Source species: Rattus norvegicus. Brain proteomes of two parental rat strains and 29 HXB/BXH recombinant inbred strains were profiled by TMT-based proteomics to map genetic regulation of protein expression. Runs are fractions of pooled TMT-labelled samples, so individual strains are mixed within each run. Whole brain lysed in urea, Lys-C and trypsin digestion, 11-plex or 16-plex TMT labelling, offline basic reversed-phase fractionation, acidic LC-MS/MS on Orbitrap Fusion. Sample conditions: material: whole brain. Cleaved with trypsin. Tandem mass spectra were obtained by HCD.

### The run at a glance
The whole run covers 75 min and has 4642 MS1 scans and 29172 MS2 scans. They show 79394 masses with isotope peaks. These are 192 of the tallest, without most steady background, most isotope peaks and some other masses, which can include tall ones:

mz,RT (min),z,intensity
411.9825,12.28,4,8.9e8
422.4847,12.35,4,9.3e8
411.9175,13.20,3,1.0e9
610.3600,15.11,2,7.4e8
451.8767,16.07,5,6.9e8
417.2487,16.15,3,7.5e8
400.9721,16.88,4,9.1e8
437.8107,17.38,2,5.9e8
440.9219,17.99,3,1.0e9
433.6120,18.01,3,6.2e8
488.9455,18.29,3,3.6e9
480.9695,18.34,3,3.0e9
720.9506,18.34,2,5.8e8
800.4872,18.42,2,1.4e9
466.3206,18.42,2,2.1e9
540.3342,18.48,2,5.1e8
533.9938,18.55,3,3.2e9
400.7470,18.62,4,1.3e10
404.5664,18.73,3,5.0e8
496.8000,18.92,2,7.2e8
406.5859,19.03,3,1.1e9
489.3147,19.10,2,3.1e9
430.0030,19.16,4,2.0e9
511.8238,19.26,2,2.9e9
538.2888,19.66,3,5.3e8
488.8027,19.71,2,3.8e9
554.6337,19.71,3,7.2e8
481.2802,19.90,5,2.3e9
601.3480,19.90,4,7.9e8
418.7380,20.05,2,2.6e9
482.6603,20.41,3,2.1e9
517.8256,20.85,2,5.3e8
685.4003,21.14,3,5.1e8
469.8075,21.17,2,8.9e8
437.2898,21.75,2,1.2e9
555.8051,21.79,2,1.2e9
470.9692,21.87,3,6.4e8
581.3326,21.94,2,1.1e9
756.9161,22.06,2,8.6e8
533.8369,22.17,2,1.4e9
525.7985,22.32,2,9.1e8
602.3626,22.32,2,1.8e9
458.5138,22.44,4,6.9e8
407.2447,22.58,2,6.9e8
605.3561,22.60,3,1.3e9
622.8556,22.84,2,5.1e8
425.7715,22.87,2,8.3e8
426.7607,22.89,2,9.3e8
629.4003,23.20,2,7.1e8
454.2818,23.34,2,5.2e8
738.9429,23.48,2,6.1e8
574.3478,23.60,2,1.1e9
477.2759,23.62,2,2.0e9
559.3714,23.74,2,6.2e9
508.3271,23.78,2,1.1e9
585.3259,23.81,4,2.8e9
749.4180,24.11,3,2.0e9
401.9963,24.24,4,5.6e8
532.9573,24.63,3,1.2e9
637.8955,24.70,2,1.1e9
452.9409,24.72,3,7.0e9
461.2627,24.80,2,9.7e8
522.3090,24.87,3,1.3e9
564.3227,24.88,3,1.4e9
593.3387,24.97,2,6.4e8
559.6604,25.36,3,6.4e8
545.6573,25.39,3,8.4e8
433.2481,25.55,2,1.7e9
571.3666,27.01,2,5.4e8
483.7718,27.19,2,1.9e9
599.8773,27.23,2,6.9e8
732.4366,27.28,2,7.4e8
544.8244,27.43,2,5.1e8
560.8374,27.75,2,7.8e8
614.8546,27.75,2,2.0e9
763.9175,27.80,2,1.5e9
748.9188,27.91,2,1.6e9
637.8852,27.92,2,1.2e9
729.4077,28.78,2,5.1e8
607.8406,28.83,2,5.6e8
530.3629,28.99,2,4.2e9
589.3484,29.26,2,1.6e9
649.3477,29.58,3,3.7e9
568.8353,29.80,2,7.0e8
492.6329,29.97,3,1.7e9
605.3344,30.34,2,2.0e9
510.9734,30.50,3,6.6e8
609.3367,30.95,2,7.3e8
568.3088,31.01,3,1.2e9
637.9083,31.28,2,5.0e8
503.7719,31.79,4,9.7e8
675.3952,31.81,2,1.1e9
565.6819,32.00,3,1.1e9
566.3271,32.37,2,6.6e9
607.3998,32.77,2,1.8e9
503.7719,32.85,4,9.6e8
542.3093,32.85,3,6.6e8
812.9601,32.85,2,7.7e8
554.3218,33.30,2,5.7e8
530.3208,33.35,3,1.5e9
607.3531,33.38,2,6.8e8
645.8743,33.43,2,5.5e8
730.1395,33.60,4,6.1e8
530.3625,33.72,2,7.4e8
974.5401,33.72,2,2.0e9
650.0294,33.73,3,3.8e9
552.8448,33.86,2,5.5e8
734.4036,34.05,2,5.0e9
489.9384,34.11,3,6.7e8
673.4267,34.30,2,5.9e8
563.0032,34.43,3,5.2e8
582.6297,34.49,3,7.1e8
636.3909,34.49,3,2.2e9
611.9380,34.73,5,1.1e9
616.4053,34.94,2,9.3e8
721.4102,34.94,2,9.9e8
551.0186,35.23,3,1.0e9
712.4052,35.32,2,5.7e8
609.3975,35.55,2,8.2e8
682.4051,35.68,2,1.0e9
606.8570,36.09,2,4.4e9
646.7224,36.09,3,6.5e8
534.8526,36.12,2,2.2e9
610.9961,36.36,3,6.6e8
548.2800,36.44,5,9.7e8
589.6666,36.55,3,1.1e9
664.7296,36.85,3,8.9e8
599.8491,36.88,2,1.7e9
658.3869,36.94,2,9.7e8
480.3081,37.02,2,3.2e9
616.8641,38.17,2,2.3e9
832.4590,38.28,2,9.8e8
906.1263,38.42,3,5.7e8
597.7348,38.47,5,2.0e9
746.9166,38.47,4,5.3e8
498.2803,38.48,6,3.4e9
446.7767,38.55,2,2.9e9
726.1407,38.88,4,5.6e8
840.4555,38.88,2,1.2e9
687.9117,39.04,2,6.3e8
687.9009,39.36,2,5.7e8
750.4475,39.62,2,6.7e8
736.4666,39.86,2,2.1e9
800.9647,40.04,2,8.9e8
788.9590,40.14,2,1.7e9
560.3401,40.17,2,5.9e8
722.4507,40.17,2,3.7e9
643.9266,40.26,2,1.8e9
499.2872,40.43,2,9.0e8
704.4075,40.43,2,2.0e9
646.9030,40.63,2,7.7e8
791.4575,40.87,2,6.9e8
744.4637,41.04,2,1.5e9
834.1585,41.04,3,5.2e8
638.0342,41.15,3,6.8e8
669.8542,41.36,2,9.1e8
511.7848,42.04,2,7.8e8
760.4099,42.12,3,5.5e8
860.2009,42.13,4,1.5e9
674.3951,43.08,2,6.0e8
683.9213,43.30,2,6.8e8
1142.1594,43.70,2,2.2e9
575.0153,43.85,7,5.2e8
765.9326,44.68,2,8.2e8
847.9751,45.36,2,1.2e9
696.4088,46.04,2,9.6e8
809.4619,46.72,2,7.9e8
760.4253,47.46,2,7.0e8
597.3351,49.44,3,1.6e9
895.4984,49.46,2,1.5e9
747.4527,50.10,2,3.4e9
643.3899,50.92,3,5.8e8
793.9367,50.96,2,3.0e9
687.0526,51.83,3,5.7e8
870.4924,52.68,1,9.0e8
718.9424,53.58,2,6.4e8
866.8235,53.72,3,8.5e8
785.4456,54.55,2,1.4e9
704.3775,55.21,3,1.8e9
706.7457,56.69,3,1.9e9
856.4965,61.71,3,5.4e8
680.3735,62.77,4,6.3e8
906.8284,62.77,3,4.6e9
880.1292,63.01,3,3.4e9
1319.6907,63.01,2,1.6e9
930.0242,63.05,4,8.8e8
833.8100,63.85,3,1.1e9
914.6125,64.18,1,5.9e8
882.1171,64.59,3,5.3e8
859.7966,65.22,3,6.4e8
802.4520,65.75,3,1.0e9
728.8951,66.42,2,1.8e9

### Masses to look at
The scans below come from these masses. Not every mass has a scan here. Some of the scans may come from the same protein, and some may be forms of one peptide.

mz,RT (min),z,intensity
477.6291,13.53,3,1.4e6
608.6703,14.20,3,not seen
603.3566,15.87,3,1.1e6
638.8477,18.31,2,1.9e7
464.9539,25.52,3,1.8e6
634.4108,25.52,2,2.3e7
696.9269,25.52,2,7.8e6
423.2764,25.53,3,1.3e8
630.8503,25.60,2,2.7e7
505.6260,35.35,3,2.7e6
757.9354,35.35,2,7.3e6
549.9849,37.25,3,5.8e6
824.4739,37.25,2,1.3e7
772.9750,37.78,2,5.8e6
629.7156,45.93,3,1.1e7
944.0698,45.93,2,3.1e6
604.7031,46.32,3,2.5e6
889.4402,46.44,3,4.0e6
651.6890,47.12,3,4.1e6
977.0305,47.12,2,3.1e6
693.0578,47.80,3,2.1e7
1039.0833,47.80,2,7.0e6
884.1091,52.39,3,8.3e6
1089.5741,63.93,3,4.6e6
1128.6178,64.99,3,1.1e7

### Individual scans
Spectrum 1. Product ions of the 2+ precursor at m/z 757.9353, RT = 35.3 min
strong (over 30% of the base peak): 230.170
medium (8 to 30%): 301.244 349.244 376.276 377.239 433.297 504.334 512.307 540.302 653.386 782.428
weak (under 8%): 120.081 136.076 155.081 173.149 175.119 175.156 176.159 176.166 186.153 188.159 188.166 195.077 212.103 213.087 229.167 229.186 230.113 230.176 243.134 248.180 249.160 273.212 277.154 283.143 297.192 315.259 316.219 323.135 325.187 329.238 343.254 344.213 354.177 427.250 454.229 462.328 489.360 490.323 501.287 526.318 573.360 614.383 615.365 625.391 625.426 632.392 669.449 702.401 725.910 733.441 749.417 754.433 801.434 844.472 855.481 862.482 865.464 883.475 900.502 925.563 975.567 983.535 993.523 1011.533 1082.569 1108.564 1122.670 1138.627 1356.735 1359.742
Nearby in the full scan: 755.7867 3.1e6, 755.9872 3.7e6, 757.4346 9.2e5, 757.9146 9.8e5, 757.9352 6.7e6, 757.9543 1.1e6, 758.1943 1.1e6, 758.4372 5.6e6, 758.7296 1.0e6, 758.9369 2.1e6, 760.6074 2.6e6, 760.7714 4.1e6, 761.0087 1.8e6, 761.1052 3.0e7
Likeliest peptide: [TMT6plex]-FYLETQAGK[TMT6plex]
Confidence: 99%
Other contenders: none
Fragment assignments:
y1	376.276
y2	433.297
y3	504.334
y4	632.392
y5	733.441
y6	862.482
y7	975.567
y8	1138.627
b1	377.239
b2	540.302
b3	653.386
b4	782.428
b5	883.475
b6	1011.533
b7	1082.569
y4-18	614.383
y4-17	615.365
y6-18	844.472
b5-18	865.464
b6-18	993.523
a1	349.244
a2	512.307
a3	625.391
a4	754.433
a5	855.481
a6	983.535
parent-17^2+	749.417
int TQ-18	212.103
int TQ	230.113
int LE	243.134
int YL-28	249.160
int YL	277.154
imm(F)	120.081
imm(Y)	136.076
intact tag	230.170

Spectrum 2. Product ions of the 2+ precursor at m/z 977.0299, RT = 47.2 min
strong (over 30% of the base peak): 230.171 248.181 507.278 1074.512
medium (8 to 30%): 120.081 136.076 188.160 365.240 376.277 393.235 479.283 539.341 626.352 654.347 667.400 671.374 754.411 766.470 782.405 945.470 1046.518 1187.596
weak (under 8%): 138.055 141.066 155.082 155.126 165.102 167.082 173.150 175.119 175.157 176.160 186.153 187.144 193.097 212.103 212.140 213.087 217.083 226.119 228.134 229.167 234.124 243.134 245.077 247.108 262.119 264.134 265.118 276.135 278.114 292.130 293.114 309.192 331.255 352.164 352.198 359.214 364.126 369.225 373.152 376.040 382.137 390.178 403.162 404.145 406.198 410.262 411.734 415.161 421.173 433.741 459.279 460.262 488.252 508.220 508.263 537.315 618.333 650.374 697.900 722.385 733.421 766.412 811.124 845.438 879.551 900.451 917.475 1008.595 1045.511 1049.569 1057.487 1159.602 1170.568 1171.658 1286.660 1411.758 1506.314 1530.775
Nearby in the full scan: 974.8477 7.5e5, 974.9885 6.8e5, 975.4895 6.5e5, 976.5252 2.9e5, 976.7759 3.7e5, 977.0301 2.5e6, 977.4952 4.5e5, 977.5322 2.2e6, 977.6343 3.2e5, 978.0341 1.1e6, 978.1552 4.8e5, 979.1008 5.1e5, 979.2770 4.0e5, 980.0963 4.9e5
Likeliest peptide: [TMT6plex]-YNFQYELVQYK[TMT6plex]
Confidence: 99%
Other contenders: none
Fragment assignments:
y1	376.277
y2	539.341
y3	667.400
y4	766.470
y5	879.551
y6	1008.595
y7	1171.658
b1	393.235
b2	507.278
b3	654.347
b4	782.405
b5	945.470
b6	1074.512
b7	1187.596
b8	1286.660
b6-17	1057.487
b7-17	1170.568
a1	365.240
a2	479.283
a3	626.352
a4	754.411
a5	917.475
a6	1046.518
a7	1159.602
int VQ	228.134
int NF-28	234.124
int EL	243.134
int NF	262.119
int QY-28	264.134
int YE-28	265.118
int FQ	276.135
int QY	292.130
int YE	293.114
int NFQ	390.178
int QYE-18	403.162
int YEL	406.198
int QYE	421.173
imm(F)	120.081
imm(Y)	136.076
intact tag	230.171

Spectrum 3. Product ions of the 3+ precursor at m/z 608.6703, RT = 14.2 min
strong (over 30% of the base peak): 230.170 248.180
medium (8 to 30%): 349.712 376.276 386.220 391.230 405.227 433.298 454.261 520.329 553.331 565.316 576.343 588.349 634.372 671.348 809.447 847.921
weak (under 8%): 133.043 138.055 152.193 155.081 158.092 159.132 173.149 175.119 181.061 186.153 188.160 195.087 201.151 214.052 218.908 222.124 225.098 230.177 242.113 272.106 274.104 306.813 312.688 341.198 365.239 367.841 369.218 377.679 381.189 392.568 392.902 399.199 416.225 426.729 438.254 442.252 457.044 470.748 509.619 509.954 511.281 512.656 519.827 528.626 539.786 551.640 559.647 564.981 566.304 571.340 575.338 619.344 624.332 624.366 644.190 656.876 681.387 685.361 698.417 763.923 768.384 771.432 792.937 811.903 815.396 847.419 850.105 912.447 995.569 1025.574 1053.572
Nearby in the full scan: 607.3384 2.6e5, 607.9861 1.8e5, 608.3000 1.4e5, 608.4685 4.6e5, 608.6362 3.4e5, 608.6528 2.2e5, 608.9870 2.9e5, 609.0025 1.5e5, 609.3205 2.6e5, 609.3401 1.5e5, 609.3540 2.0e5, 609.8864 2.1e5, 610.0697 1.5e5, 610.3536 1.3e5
Likeliest peptide: [TMT6plex]-SHVAGQMLHGGGSK[TMT6plex]
Confidence: 98%
Other contenders: none
Fragment assignments:
y1	376.276
y3	520.329
y5	634.372
y6	771.432
y6^2+	386.220
b2	454.261
b3	553.331
b4	624.366
b4^2+	312.688
b5	681.387
b5^2+	341.198
b6	809.447
b6^2+	405.227
b7^2+	470.748
b8	1053.572
b10^2+	624.332
a8	1025.574
intact tag	230.170

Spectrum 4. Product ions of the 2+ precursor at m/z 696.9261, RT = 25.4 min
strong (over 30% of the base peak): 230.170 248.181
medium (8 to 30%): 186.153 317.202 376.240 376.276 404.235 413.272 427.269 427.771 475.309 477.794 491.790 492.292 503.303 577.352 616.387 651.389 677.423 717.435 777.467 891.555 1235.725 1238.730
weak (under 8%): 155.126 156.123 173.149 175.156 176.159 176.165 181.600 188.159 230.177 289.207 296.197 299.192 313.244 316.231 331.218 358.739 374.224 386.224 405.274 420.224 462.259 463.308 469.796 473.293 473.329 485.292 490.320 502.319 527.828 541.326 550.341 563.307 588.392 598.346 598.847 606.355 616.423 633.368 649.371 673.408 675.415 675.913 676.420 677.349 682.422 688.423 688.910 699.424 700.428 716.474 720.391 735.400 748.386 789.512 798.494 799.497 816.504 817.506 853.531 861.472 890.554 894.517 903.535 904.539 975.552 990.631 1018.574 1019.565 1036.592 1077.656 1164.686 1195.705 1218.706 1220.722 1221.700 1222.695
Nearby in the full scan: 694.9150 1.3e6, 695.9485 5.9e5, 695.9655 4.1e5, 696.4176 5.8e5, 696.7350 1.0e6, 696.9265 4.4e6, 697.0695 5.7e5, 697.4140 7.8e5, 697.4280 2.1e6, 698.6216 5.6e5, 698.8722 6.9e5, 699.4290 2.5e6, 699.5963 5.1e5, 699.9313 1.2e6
Likeliest peptide: [TMT6plex]-SSVLTVSNK[TMT6plex]
Confidence: 99%
Other contenders: none
Fragment assignments:
y1	376.276
y2	490.320
y3	577.352
y4	676.420
y5	777.467
y6	890.554
b1	317.202
b2	404.235
b3	503.303
b4	616.387
b5	717.435
b6	816.504
b7	903.535
y2-17	473.293
b2-18	386.224
b3-18	485.292
b5-18	699.424
b6-18	798.494
a1	289.207
a2	376.240
a3	475.309
a4	588.392
intact tag	230.170

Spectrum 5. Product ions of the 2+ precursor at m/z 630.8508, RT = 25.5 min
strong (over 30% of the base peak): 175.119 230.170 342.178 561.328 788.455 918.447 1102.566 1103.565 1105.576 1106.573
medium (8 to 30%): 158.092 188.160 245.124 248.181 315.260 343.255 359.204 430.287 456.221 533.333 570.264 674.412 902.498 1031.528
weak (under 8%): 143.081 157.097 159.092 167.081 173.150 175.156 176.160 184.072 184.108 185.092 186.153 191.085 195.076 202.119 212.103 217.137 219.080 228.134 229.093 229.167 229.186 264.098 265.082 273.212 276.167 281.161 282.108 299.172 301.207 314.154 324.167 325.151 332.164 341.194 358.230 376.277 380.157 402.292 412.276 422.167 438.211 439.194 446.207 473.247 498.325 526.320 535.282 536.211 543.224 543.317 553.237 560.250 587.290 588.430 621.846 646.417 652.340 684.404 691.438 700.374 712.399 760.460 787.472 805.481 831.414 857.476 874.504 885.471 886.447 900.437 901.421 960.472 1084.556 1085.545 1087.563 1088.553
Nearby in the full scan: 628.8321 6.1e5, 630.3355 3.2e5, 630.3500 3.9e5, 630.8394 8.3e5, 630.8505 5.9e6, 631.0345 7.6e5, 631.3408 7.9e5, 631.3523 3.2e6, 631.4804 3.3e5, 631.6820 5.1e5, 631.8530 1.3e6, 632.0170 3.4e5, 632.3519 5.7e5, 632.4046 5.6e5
Likeliest peptide: [TMT6plex]-ISMINNPSR
Confidence: 99%
Other contenders: none
Fragment assignments:
y1	175.119
y3	359.204
y4	473.247
y5	587.290
y6	700.374
y7	831.414
y8	918.447
b1	343.255
b2	430.287
b3	561.328
b4	674.412
b5	788.455
b6	902.498
y1-17	158.092
y2-17	245.124
y3-18	341.194
y3-17	342.178
y4-17	456.221
y5-17	570.264
y8-18	900.437
y8-17	901.421
b2-18	412.276
b3-18	543.317
b6-17	885.471
a1	315.260
a2	402.292
a3	533.333
a4	646.417
a5	760.460
a6	874.504
parent-18^2+	621.846
int PS-28	157.097
int PS-18	167.081
int NP-28	184.108
int PS	185.092
int SM-28	191.085
int NP	212.103
int SM	219.080
int IN	228.134
int NN	229.093
int SMI-18	314.154
int SMI	332.164
int SMIN	446.207
intact tag	230.170

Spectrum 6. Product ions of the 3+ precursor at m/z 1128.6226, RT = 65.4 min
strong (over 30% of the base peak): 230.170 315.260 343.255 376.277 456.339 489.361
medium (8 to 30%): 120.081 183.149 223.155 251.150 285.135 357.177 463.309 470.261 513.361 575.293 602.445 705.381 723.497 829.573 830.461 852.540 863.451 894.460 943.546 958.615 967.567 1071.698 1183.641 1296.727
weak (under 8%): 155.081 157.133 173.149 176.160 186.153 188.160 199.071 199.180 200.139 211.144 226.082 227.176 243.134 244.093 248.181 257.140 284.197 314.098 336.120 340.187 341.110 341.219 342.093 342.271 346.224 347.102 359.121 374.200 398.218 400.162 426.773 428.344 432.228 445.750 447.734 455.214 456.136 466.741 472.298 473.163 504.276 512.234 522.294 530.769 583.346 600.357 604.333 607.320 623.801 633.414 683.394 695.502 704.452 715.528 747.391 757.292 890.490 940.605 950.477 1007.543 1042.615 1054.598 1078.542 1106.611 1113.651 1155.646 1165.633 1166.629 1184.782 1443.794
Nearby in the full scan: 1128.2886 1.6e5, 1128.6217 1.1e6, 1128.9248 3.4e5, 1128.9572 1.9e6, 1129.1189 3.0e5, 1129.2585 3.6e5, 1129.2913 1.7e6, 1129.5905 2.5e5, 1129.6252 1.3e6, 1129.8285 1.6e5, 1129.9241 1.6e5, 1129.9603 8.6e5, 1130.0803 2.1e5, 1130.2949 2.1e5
Likeliest peptide: [TMT6plex]-IIGPLEDSELFNQDDFHLLENIILK[TMT6plex]
Confidence: 99%
Other contenders: none
Fragment assignments:
y1	376.277
y2	489.361
y3	602.445
y4	715.528
y5	829.573
y6	958.615
y7	1071.698
y8	1184.782
y17^2+	1165.633
b1	343.255
b2	456.339
b3	513.361
b5	723.497
b6	852.540
b7	967.567
b8	1054.598
b9	1183.641
b10	1296.727
b11	1443.794
y6-18	940.605
a1	315.260
a2	428.344
a5	695.502
a9	1155.646
int GP	155.081
int PL-28	183.149
int LL-28	199.180
int PL	211.144
int HL-28	223.155
int LL	227.176
int LE	243.134
int QD	244.093
int HL	251.150
int FH-28	257.140
int FH	285.135
int PLE	340.187
int NII	341.219
int LEN	357.177
int QDD	359.121
int FHL	398.218
int DFH	400.162
int PLED	455.214
int LLEN	470.261
int NQDD	473.163
imm(F)	120.081
intact tag	230.170

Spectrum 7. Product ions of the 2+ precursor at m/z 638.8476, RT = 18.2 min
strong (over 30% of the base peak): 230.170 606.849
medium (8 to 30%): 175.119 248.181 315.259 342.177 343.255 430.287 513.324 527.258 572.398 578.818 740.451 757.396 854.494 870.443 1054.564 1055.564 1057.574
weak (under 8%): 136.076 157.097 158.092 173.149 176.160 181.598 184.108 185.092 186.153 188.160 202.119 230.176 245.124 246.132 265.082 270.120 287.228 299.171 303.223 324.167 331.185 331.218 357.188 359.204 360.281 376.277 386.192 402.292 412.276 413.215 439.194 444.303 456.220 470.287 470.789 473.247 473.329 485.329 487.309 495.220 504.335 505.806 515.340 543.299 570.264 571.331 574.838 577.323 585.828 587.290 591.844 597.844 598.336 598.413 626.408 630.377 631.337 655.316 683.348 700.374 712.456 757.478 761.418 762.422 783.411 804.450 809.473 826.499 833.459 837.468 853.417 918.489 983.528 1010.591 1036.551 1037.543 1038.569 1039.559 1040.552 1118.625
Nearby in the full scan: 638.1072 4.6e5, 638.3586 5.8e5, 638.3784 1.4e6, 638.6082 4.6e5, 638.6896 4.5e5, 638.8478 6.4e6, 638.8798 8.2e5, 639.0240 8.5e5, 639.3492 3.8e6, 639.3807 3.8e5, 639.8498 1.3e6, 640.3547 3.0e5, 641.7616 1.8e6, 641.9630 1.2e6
Against scan 5, the neutral mass is about 15.99 Da heavier. The peaks in common include that scan's b1, b2, y1, y3, y4, y5 and y6. Moved by the same mass: that scan's b3 to 577.323, b5 to 804.450, b6 to 918.489.
Likeliest peptide: [TMT6plex]-ISM[Oxidation]INNPSR
Confidence: 99%
Other contenders: none
Fragment assignments:
y1	175.119
y3	359.204
y4	473.247
y5	587.290
y6	700.374
b1	343.255
b2	430.287
b3	577.323
b5	804.450
b6	918.489
y1-17	158.092
y2-17	245.124
y3-17	342.177
y4-17	456.220
y5-17	570.264
y6-17	683.348
y7-64	783.411
y8-64	870.443
b2-18	412.276
b3-64	513.324
b4-64	626.408
b5-64	740.451
b6-64	854.494
a1	315.259
a2	402.292
parent-64^2+	606.849
intact tag	230.170

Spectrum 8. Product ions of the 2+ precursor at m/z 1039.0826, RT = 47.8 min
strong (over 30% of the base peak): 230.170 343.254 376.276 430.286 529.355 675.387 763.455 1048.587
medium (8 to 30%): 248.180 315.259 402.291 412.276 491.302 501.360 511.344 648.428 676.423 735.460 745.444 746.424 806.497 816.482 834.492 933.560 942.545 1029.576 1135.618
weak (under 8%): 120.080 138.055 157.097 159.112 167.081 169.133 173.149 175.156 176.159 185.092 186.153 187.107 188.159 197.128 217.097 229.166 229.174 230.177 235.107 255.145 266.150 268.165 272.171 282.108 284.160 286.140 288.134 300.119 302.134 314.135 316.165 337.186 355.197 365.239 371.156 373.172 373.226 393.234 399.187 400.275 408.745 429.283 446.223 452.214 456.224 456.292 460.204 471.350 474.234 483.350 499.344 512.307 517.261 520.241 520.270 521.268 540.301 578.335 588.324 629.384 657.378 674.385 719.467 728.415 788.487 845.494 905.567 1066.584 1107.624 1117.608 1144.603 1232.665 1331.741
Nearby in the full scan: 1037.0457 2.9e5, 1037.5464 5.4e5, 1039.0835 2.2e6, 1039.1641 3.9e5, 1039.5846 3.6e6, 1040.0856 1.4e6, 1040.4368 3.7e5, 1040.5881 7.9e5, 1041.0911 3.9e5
Likeliest peptide: [TMT6plex]-LSVFSAVDSPVAPSDK[TMT6plex]
Confidence: 99%
Other contenders: none
Fragment assignments:
y1	376.276
y2	491.302
y3	578.335
y4	675.387
y5	746.424
y6	845.494
y7	942.545
y8	1029.576
y9	1144.603
b1	343.254
b2	430.286
b3	529.355
b4	676.423
b5	763.455
b6	834.492
b7	933.560
b8	1048.587
b9	1135.618
b10	1232.665
b11	1331.741
y4-18	657.378
y5-18	728.415
b2-18	412.276
b3-18	511.344
b5-18	745.444
b6-18	816.482
b9-18	1117.608
a1	315.259
a2	402.291
a3	501.360
a4	648.428
a5	735.460
a6	806.497
a7	905.567
a9	1107.624
int SP-28	157.097
int SV-28	159.112
int SP-18	167.081
int PV-28	169.133
int SP	185.092
int SV	187.107
int PV	197.128
int FS-18	217.097
int FS	235.107
int SPV-18	266.150
int PVA	268.165
int DSP-18	282.108
int SPV	284.160
int AVD	286.140
int DSP	300.119
int VDS	302.134
int SPVA	355.197
int APSD	371.156
int SAVD	373.172
int VDSP	399.187
imm(F)	120.080
intact tag	230.170

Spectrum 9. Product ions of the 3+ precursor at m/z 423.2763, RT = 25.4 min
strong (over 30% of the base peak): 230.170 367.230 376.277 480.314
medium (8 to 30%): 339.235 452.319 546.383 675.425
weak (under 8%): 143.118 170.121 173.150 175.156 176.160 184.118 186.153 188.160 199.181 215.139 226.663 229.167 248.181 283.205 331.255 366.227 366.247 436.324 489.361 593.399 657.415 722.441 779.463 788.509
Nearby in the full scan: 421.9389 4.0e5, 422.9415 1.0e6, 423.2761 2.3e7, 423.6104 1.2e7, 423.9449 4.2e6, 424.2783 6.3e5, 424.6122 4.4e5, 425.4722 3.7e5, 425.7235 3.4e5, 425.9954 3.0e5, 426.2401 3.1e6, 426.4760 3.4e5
Likeliest peptide: [TMT6plex]-HIIEGLK[TMT6plex]
Confidence: 99%
Other contenders: none
Fragment assignments:
y1	376.277
y2	489.361
y3	546.383
y4	675.425
y5	788.509
b1	367.230
b1^2+	184.118
b2	480.314
b3	593.399
b4	722.441
b5	779.463
y4-18	657.415
a1	339.235
a2	452.319
intact tag	230.170

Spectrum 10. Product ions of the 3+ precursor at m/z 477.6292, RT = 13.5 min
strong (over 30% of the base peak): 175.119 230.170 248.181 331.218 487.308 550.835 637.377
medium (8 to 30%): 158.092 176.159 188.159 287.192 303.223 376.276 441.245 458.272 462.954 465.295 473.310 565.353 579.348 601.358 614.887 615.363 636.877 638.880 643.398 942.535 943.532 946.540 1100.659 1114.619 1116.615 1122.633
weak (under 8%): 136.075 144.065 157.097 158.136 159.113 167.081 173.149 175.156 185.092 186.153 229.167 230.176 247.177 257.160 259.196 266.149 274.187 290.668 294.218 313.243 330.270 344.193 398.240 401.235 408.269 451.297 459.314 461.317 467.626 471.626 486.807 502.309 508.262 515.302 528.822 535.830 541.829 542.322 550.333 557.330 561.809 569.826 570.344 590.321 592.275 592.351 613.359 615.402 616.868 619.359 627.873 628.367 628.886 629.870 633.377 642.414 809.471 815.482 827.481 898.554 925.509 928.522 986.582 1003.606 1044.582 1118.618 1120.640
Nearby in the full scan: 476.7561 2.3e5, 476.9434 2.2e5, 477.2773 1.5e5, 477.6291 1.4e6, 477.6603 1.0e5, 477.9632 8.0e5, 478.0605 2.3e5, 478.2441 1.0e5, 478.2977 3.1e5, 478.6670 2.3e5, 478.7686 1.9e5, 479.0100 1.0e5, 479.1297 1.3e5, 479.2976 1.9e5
Likeliest peptide: [TMT6plex]-TPSTK[TMT6plex]PSVR
Confidence: 99%
Other contenders: none
Fragment assignments:
y1	175.119
y2	274.187
y4	458.272
y5^2+	408.269
y7	1003.606
y7^2+	502.309
y8	1100.659
y8^2+	550.835
b1	331.218
b3	515.302
b5^2+	487.308
b6^2+	535.830
b7^2+	579.348
b8^2+	628.886
y1-17	158.092
y2-17	257.160
y3-17	344.193
y4-17	441.245
y7-17	986.582
y8-18^2+	541.829
y8-17^2+	542.322
b7-18^2+	570.344
a1	303.223
parent-18^3+	471.626
int PSTK[TMT6plex]	643.398
int PSTK[TMT6plex]PS	827.481
intact tag	230.170

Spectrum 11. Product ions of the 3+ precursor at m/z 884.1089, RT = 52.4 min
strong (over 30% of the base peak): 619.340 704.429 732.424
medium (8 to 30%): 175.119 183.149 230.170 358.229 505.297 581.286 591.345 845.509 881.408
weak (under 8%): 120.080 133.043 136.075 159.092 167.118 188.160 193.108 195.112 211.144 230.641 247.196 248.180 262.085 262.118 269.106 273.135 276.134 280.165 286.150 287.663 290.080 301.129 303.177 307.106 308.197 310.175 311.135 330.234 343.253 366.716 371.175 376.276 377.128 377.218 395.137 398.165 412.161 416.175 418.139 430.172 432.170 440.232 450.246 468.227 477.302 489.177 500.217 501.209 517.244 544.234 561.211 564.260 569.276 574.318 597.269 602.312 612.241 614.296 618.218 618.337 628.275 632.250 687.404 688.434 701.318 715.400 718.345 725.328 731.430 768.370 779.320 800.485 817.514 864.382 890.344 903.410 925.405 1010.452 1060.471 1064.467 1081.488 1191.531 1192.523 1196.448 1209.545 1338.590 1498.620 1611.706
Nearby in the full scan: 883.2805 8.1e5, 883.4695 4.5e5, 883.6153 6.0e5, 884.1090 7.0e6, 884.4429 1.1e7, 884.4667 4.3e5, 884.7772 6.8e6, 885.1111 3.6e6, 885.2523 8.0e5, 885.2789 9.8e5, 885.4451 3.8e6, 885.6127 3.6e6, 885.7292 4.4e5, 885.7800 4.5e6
Likeliest peptide: [TMT6plex]-QFNLIPPIC[Carbamidomethyl]EQAEYHMFQR
Confidence: 99%
Other contenders: none
Fragment assignments:
y1	175.119
y2	303.177
y3	450.246
y4	581.286
y5	718.345
y6	881.408
y7	1010.452
y8	1081.488
y9	1209.545
y10	1338.590
y11	1498.620
y12	1611.706
y14^2+	903.410
b1	358.229
b2	505.297
b3	619.340
b4	732.424
b5	845.509
y2-17	286.150
y4-17	564.260
y5-17	701.318
y6-17	864.382
y8-17	1064.467
y9-18	1191.531
y9-17	1192.523
b3-17	602.312
b4-17	715.400
a1	330.234
a2	477.302
a3	591.345
a4	704.429
a5	817.514
int PP-28	167.118
int IP-28	183.149
int PP	195.112
int IP	211.144
int C[Carbamidomethyl]E-28	262.085
int FN	262.118
int HM	269.106
int YH-28	273.135
int FQ	276.134
int C[Carbamidomethyl]E	290.080
int YH	301.129
int IPP	308.197
int PIC[Carbamidomethyl]	371.175
int EYH-18	412.161
int HMF	416.175
int C[Carbamidomethyl]EQ	418.139
int EYH	430.172
int YHM	432.170
int PPIC[Carbamidomethyl]	468.227
int C[Carbamidomethyl]EQA	489.177
int PIC[Carbamidomethyl]E	500.217
int AEYH	501.209
int HMFQ	544.234
int EYHM	561.211
int PPIC[Carbamidomethyl]E	597.269
int PIC[Carbamidomethyl]EQ	628.275
int PPIC[Carbamidomethyl]EQ	725.328
imm(F)	120.080
imm(C(cam))	133.043
imm(Y)	136.075
intact tag	230.170

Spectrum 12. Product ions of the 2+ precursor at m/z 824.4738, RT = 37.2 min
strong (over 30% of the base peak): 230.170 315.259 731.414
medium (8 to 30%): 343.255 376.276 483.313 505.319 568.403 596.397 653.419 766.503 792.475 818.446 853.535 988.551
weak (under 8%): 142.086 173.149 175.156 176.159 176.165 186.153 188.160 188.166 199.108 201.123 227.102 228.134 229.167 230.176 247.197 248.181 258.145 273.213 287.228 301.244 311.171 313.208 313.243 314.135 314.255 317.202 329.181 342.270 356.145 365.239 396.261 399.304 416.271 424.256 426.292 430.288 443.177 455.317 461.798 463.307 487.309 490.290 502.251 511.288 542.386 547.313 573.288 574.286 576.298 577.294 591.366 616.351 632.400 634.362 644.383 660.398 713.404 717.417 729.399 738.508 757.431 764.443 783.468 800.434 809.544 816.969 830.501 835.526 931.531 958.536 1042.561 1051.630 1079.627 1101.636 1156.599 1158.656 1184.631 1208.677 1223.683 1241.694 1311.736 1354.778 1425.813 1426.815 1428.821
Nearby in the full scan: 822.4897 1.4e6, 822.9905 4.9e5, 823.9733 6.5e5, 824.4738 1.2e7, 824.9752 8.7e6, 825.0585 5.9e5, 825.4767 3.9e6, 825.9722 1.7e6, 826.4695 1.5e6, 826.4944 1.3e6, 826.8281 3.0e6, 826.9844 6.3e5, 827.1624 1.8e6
Likeliest peptide: [TMT6plex]-IM[Oxidation]GLGLSPEEK[TMT6plex]
Confidence: 99%
Other contenders: none
Fragment assignments:
y1	376.276
y2	505.319
y3	634.362
y4	731.414
y5	818.446
y6	931.531
y7	988.551
y8	1101.636
y9	1158.656
b1	343.255
b2	490.290
b3	547.313
b4	660.398
b5	717.417
b6	830.501
y2-18	487.309
y3-18	616.351
y4-18	713.404
y5-18	800.434
y10-64	1241.694
b2-64	426.292
b3-64	483.313
b4-64	596.397
b5-64	653.419
b6-64	766.503
b7-64	853.535
b9-64	1079.627
b10-64	1208.677
a1	315.259
a4	632.400
parent-64^2+	792.475
int GLG	228.134
int GLS	258.145
int SPE	314.135
int PEE	356.145
int SPEE	443.177
intact tag	230.170

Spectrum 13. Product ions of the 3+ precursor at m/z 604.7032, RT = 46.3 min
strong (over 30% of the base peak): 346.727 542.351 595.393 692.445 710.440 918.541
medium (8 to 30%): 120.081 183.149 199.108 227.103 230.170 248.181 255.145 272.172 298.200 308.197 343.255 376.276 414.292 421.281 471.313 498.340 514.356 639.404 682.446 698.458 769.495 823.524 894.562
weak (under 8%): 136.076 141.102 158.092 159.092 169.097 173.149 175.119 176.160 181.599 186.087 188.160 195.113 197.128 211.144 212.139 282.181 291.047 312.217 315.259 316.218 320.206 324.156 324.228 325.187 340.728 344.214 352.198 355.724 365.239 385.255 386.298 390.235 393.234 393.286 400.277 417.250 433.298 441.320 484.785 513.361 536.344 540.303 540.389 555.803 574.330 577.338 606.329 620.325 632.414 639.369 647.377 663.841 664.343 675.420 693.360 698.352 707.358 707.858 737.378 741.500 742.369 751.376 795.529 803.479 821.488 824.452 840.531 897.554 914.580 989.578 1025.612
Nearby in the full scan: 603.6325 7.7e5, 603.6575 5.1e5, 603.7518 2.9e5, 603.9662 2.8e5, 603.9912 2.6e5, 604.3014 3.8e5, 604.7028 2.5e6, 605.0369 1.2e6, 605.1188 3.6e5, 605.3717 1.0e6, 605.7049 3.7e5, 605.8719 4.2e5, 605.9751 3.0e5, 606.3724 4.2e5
Likeliest peptide: [TMT6plex]-LAGAPALAPEPPLIPR
Confidence: 99%
Other contenders: none
Fragment assignments:
y1	175.119
y2	272.172
y3	385.255
y4	498.340
y5	595.393
y5^2+	298.200
y6	692.445
y6^2+	346.727
y7	821.488
y8	918.541
y9	989.578
b1	343.255
b2	414.292
b3	471.313
b4	542.351
b5	639.404
b6	710.440
b7	823.524
b8	894.562
y1-17	158.092
y2-17	255.145
y6-17	675.420
y7-18	803.479
a1	315.259
a2	386.298
a4	514.356
a6	682.446
a7	795.529
int AP-28	141.102
int AP	169.097
int PL-28	183.149
int PP	195.113
int PE-28	199.108
int PL	211.144
int PE	227.103
int PAL	282.181
int PPL	308.197
int PEP	324.156
int PLI	324.228
int PPLI	421.281
int PEPPLI	647.377
intact tag	230.170

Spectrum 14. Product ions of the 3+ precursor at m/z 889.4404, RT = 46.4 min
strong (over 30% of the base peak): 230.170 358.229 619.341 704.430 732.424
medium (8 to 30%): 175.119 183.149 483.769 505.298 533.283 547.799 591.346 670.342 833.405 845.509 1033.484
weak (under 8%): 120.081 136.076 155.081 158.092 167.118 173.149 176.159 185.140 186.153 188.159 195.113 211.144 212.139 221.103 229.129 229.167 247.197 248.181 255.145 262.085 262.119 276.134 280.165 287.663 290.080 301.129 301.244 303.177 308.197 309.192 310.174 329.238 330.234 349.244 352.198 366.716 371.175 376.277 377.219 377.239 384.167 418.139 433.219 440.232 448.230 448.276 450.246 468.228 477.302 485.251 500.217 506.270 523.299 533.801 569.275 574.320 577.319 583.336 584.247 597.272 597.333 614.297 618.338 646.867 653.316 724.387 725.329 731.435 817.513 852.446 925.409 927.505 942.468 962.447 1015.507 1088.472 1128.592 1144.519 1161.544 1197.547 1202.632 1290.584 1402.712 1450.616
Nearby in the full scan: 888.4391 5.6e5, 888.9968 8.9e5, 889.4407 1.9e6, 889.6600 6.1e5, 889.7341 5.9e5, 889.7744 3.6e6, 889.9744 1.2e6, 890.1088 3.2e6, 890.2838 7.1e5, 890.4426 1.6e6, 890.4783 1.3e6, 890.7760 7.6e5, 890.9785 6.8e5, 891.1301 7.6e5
Relative to scan 11, this peptide measures about 15.99 Da heavier. The peaks in common include that scan's b1, b2, b3, b4, b5, y1, y2 and y3.
Likeliest peptide: [TMT6plex]-QFNLIPPIC[Carbamidomethyl]EQAEYHM[Oxidation]FQR
Confidence: 99%
Other contenders: none
Fragment assignments:
y1	175.119
y2	303.177
y3	450.246
b1	358.229
b2	505.298
b3	619.341
b4	732.424
b5	845.509
y1-17	158.092
y3-17	433.219
y4-64	533.283
y5-64	670.342
y6-64	833.405
y7-64	962.447
y8-64	1033.484
y9-64	1161.544
y10-64	1290.584
y11-64	1450.616
a1	330.234
a2	477.302
a3	591.346
a4	704.430
a5	817.513
int PP-28	167.118
int IP-28	183.149
int PP	195.113
int IP	211.144
int C[Carbamidomethyl]E-28	262.085
int FN	262.119
int FQ	276.134
int C[Carbamidomethyl]E	290.080
int YH	301.129
int IPP	308.197
int PIC[Carbamidomethyl]	371.175
int C[Carbamidomethyl]EQ	418.139
int PPIC[Carbamidomethyl]	468.228
int PIC[Carbamidomethyl]E	500.217
int PPIC[Carbamidomethyl]E	597.272
int PPIC[Carbamidomethyl]EQ	725.329
imm(F)	120.081
imm(Y)	136.076
intact tag	230.170

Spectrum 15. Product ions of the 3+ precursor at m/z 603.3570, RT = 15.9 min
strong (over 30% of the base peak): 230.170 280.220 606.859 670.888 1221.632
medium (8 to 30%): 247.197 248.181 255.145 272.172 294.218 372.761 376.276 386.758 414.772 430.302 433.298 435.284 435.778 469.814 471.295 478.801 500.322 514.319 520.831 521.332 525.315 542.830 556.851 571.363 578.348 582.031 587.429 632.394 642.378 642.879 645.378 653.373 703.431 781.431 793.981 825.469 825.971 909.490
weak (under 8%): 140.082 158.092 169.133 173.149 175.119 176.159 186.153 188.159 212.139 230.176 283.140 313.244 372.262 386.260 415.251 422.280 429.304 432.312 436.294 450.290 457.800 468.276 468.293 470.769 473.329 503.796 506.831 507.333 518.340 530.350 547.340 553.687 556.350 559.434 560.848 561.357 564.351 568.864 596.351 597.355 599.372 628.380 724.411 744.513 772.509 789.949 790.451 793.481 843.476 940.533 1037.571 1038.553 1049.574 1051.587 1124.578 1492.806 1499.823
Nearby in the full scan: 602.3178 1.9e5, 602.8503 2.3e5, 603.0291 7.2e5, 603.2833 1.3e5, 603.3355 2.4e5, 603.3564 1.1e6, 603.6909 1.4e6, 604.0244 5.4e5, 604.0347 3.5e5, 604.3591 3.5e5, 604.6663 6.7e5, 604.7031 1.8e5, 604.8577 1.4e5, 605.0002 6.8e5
Likeliest peptide: [TMT6plex]-K[TMT6plex]PSGAGAGAGAGPVPR
Confidence: 99%
Other contenders: none
Fragment assignments:
y1	175.119
y2	272.172
y4	468.293
y5	525.315
y6	596.351
y7	653.373
y8	724.411
y9	781.431
y11	909.490
y14	1124.578
y15	1221.632
b1	587.429
b1^2+	294.218
b3^2+	386.260
b4^2+	414.772
b5^2+	450.290
b6^2+	478.801
b7^2+	514.319
b8^2+	542.830
b9^2+	578.348
b10^2+	606.859
b11^2+	642.378
b12^2+	670.888
y1-17	158.092
y2-17	255.145
a1	559.434
parent-18^3+	597.355
int GAGP	283.140
intact tag	230.170
b11^2+ M+1	642.879

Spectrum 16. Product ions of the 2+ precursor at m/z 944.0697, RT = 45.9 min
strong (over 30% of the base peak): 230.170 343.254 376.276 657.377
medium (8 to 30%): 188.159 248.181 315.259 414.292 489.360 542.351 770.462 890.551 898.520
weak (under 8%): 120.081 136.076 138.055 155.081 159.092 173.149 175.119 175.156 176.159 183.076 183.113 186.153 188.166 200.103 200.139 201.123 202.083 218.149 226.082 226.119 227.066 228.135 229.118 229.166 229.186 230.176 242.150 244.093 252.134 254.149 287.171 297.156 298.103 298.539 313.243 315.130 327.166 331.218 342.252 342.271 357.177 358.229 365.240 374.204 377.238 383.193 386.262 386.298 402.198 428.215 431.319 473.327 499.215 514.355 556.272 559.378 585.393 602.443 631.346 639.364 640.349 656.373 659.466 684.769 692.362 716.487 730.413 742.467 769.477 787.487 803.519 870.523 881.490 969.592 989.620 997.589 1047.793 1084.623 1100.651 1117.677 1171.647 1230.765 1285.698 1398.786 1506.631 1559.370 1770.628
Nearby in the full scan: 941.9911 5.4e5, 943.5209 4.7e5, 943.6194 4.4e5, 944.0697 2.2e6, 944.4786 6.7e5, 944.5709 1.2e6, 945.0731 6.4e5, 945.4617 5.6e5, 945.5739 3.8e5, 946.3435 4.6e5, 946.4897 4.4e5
Likeliest peptide: [TMT6plex]-LAQDIQVSSGGILK[TMT6plex]
Confidence: 99%
Other contenders: none
Fragment assignments:
y1	376.276
y2	489.360
y3	602.443
y4	659.466
y5	716.487
y6	803.519
y7	890.551
y8	989.620
y9	1117.677
y10	1230.765
b1	343.254
b2	414.292
b3	542.351
b4	657.377
b5	770.462
b6	898.520
b7	997.589
b8	1084.623
b9	1171.647
b11	1285.698
b12	1398.786
y9-17	1100.651
b4-18	639.364
b4-17	640.349
b6-17	881.490
a1	315.259
a2	386.298
a3	514.355
a5	742.467
a6	870.523
a7	969.592
int AQ	200.103
int QV-28	200.139
int DI-28	201.123
int SGG	202.083
int QV	228.135
int DI	229.118
int IQ	242.150
int QD	244.093
int AQD	315.130
int QDI	357.177
int QVSS	402.198
int AQDI	428.215
intact tag	230.170

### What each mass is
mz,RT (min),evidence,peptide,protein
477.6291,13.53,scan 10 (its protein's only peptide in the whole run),[TMT6plex]-TPSTK[TMT6plex]PSVR,Mtss1 (rests on one peptide)
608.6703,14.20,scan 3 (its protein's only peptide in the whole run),[TMT6plex]-SHVAGQMLHGGGSK[TMT6plex],Crat (rests on one peptide)
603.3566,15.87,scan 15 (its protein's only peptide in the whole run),[TMT6plex]-K[TMT6plex]PSGAGAGAGAGPVPR,Alk (rests on one peptide)
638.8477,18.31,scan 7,[TMT6plex]-ISM[Oxidation]INNPSR,Uggt1
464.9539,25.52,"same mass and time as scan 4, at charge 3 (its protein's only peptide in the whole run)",[TMT6plex]-SSVLTVSNK[TMT6plex],Nup214 (rests on one peptide)
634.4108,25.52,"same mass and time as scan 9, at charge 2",[TMT6plex]-HIIEGLK[TMT6plex],Kcnab2 (or a close relative)
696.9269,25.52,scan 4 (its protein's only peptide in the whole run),[TMT6plex]-SSVLTVSNK[TMT6plex],Nup214 (rests on one peptide)
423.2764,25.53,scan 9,[TMT6plex]-HIIEGLK[TMT6plex],Kcnab2 (or a close relative)
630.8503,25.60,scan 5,[TMT6plex]-ISMINNPSR,Uggt1
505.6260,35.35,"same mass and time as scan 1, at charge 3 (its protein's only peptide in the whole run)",[TMT6plex]-FYLETQAGK[TMT6plex],Cit (rests on one peptide)
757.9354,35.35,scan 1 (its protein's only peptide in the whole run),[TMT6plex]-FYLETQAGK[TMT6plex],Cit (rests on one peptide)
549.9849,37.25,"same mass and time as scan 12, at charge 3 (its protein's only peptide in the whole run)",[TMT6plex]-IM[Oxidation]GLGLSPEEK[TMT6plex],Aifm1 (rests on one peptide)
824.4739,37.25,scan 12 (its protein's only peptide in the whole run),[TMT6plex]-IM[Oxidation]GLGLSPEEK[TMT6plex],Aifm1 (rests on one peptide)
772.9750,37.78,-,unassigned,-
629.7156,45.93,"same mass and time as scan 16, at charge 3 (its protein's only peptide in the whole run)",[TMT6plex]-LAQDIQVSSGGILK[TMT6plex],Entpd1 (rests on one peptide)
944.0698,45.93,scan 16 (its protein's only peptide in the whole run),[TMT6plex]-LAQDIQVSSGGILK[TMT6plex],Entpd1 (rests on one peptide)
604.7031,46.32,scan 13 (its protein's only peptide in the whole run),[TMT6plex]-LAGAPALAPEPPLIPR,Wdr81 (rests on one peptide)
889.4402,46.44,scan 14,[TMT6plex]-QFNLIPPIC[Carbamidomethyl]EQAEYHM[Oxidation]FQR,Kcnab2
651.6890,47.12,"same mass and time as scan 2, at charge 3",[TMT6plex]-YNFQYELVQYK[TMT6plex],Uggt1
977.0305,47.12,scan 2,[TMT6plex]-YNFQYELVQYK[TMT6plex],Uggt1
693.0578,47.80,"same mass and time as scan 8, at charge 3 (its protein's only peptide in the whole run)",[TMT6plex]-LSVFSAVDSPVAPSDK[TMT6plex],Pitrm1 (rests on one peptide)
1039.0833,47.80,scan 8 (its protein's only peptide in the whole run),[TMT6plex]-LSVFSAVDSPVAPSDK[TMT6plex],Pitrm1 (rests on one peptide)
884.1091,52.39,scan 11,[TMT6plex]-QFNLIPPIC[Carbamidomethyl]EQAEYHMFQR,Kcnab2
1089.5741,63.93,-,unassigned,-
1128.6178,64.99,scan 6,[TMT6plex]-IIGPLEDSELFNQDDFHLLENIILK[TMT6plex],Uggt1

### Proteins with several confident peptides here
- Scans 2, 5, 6 and 7: 3 peptides of UDP-glucose:glycoprotein glucosyltransferase 1 (Uggt1, Q9JLA3). These scans cover residues 793-801, 899-923 and 1310-1320 of its 1551 residues.
- Scans 9, 11 and 14: 2 peptides of Voltage-gated potassium channel subunit beta-2 (Kcnab2, P62483). These scans cover residues 135-141 and 204-222 of its 367 residues. 1 of the peptides could also come from a close relative.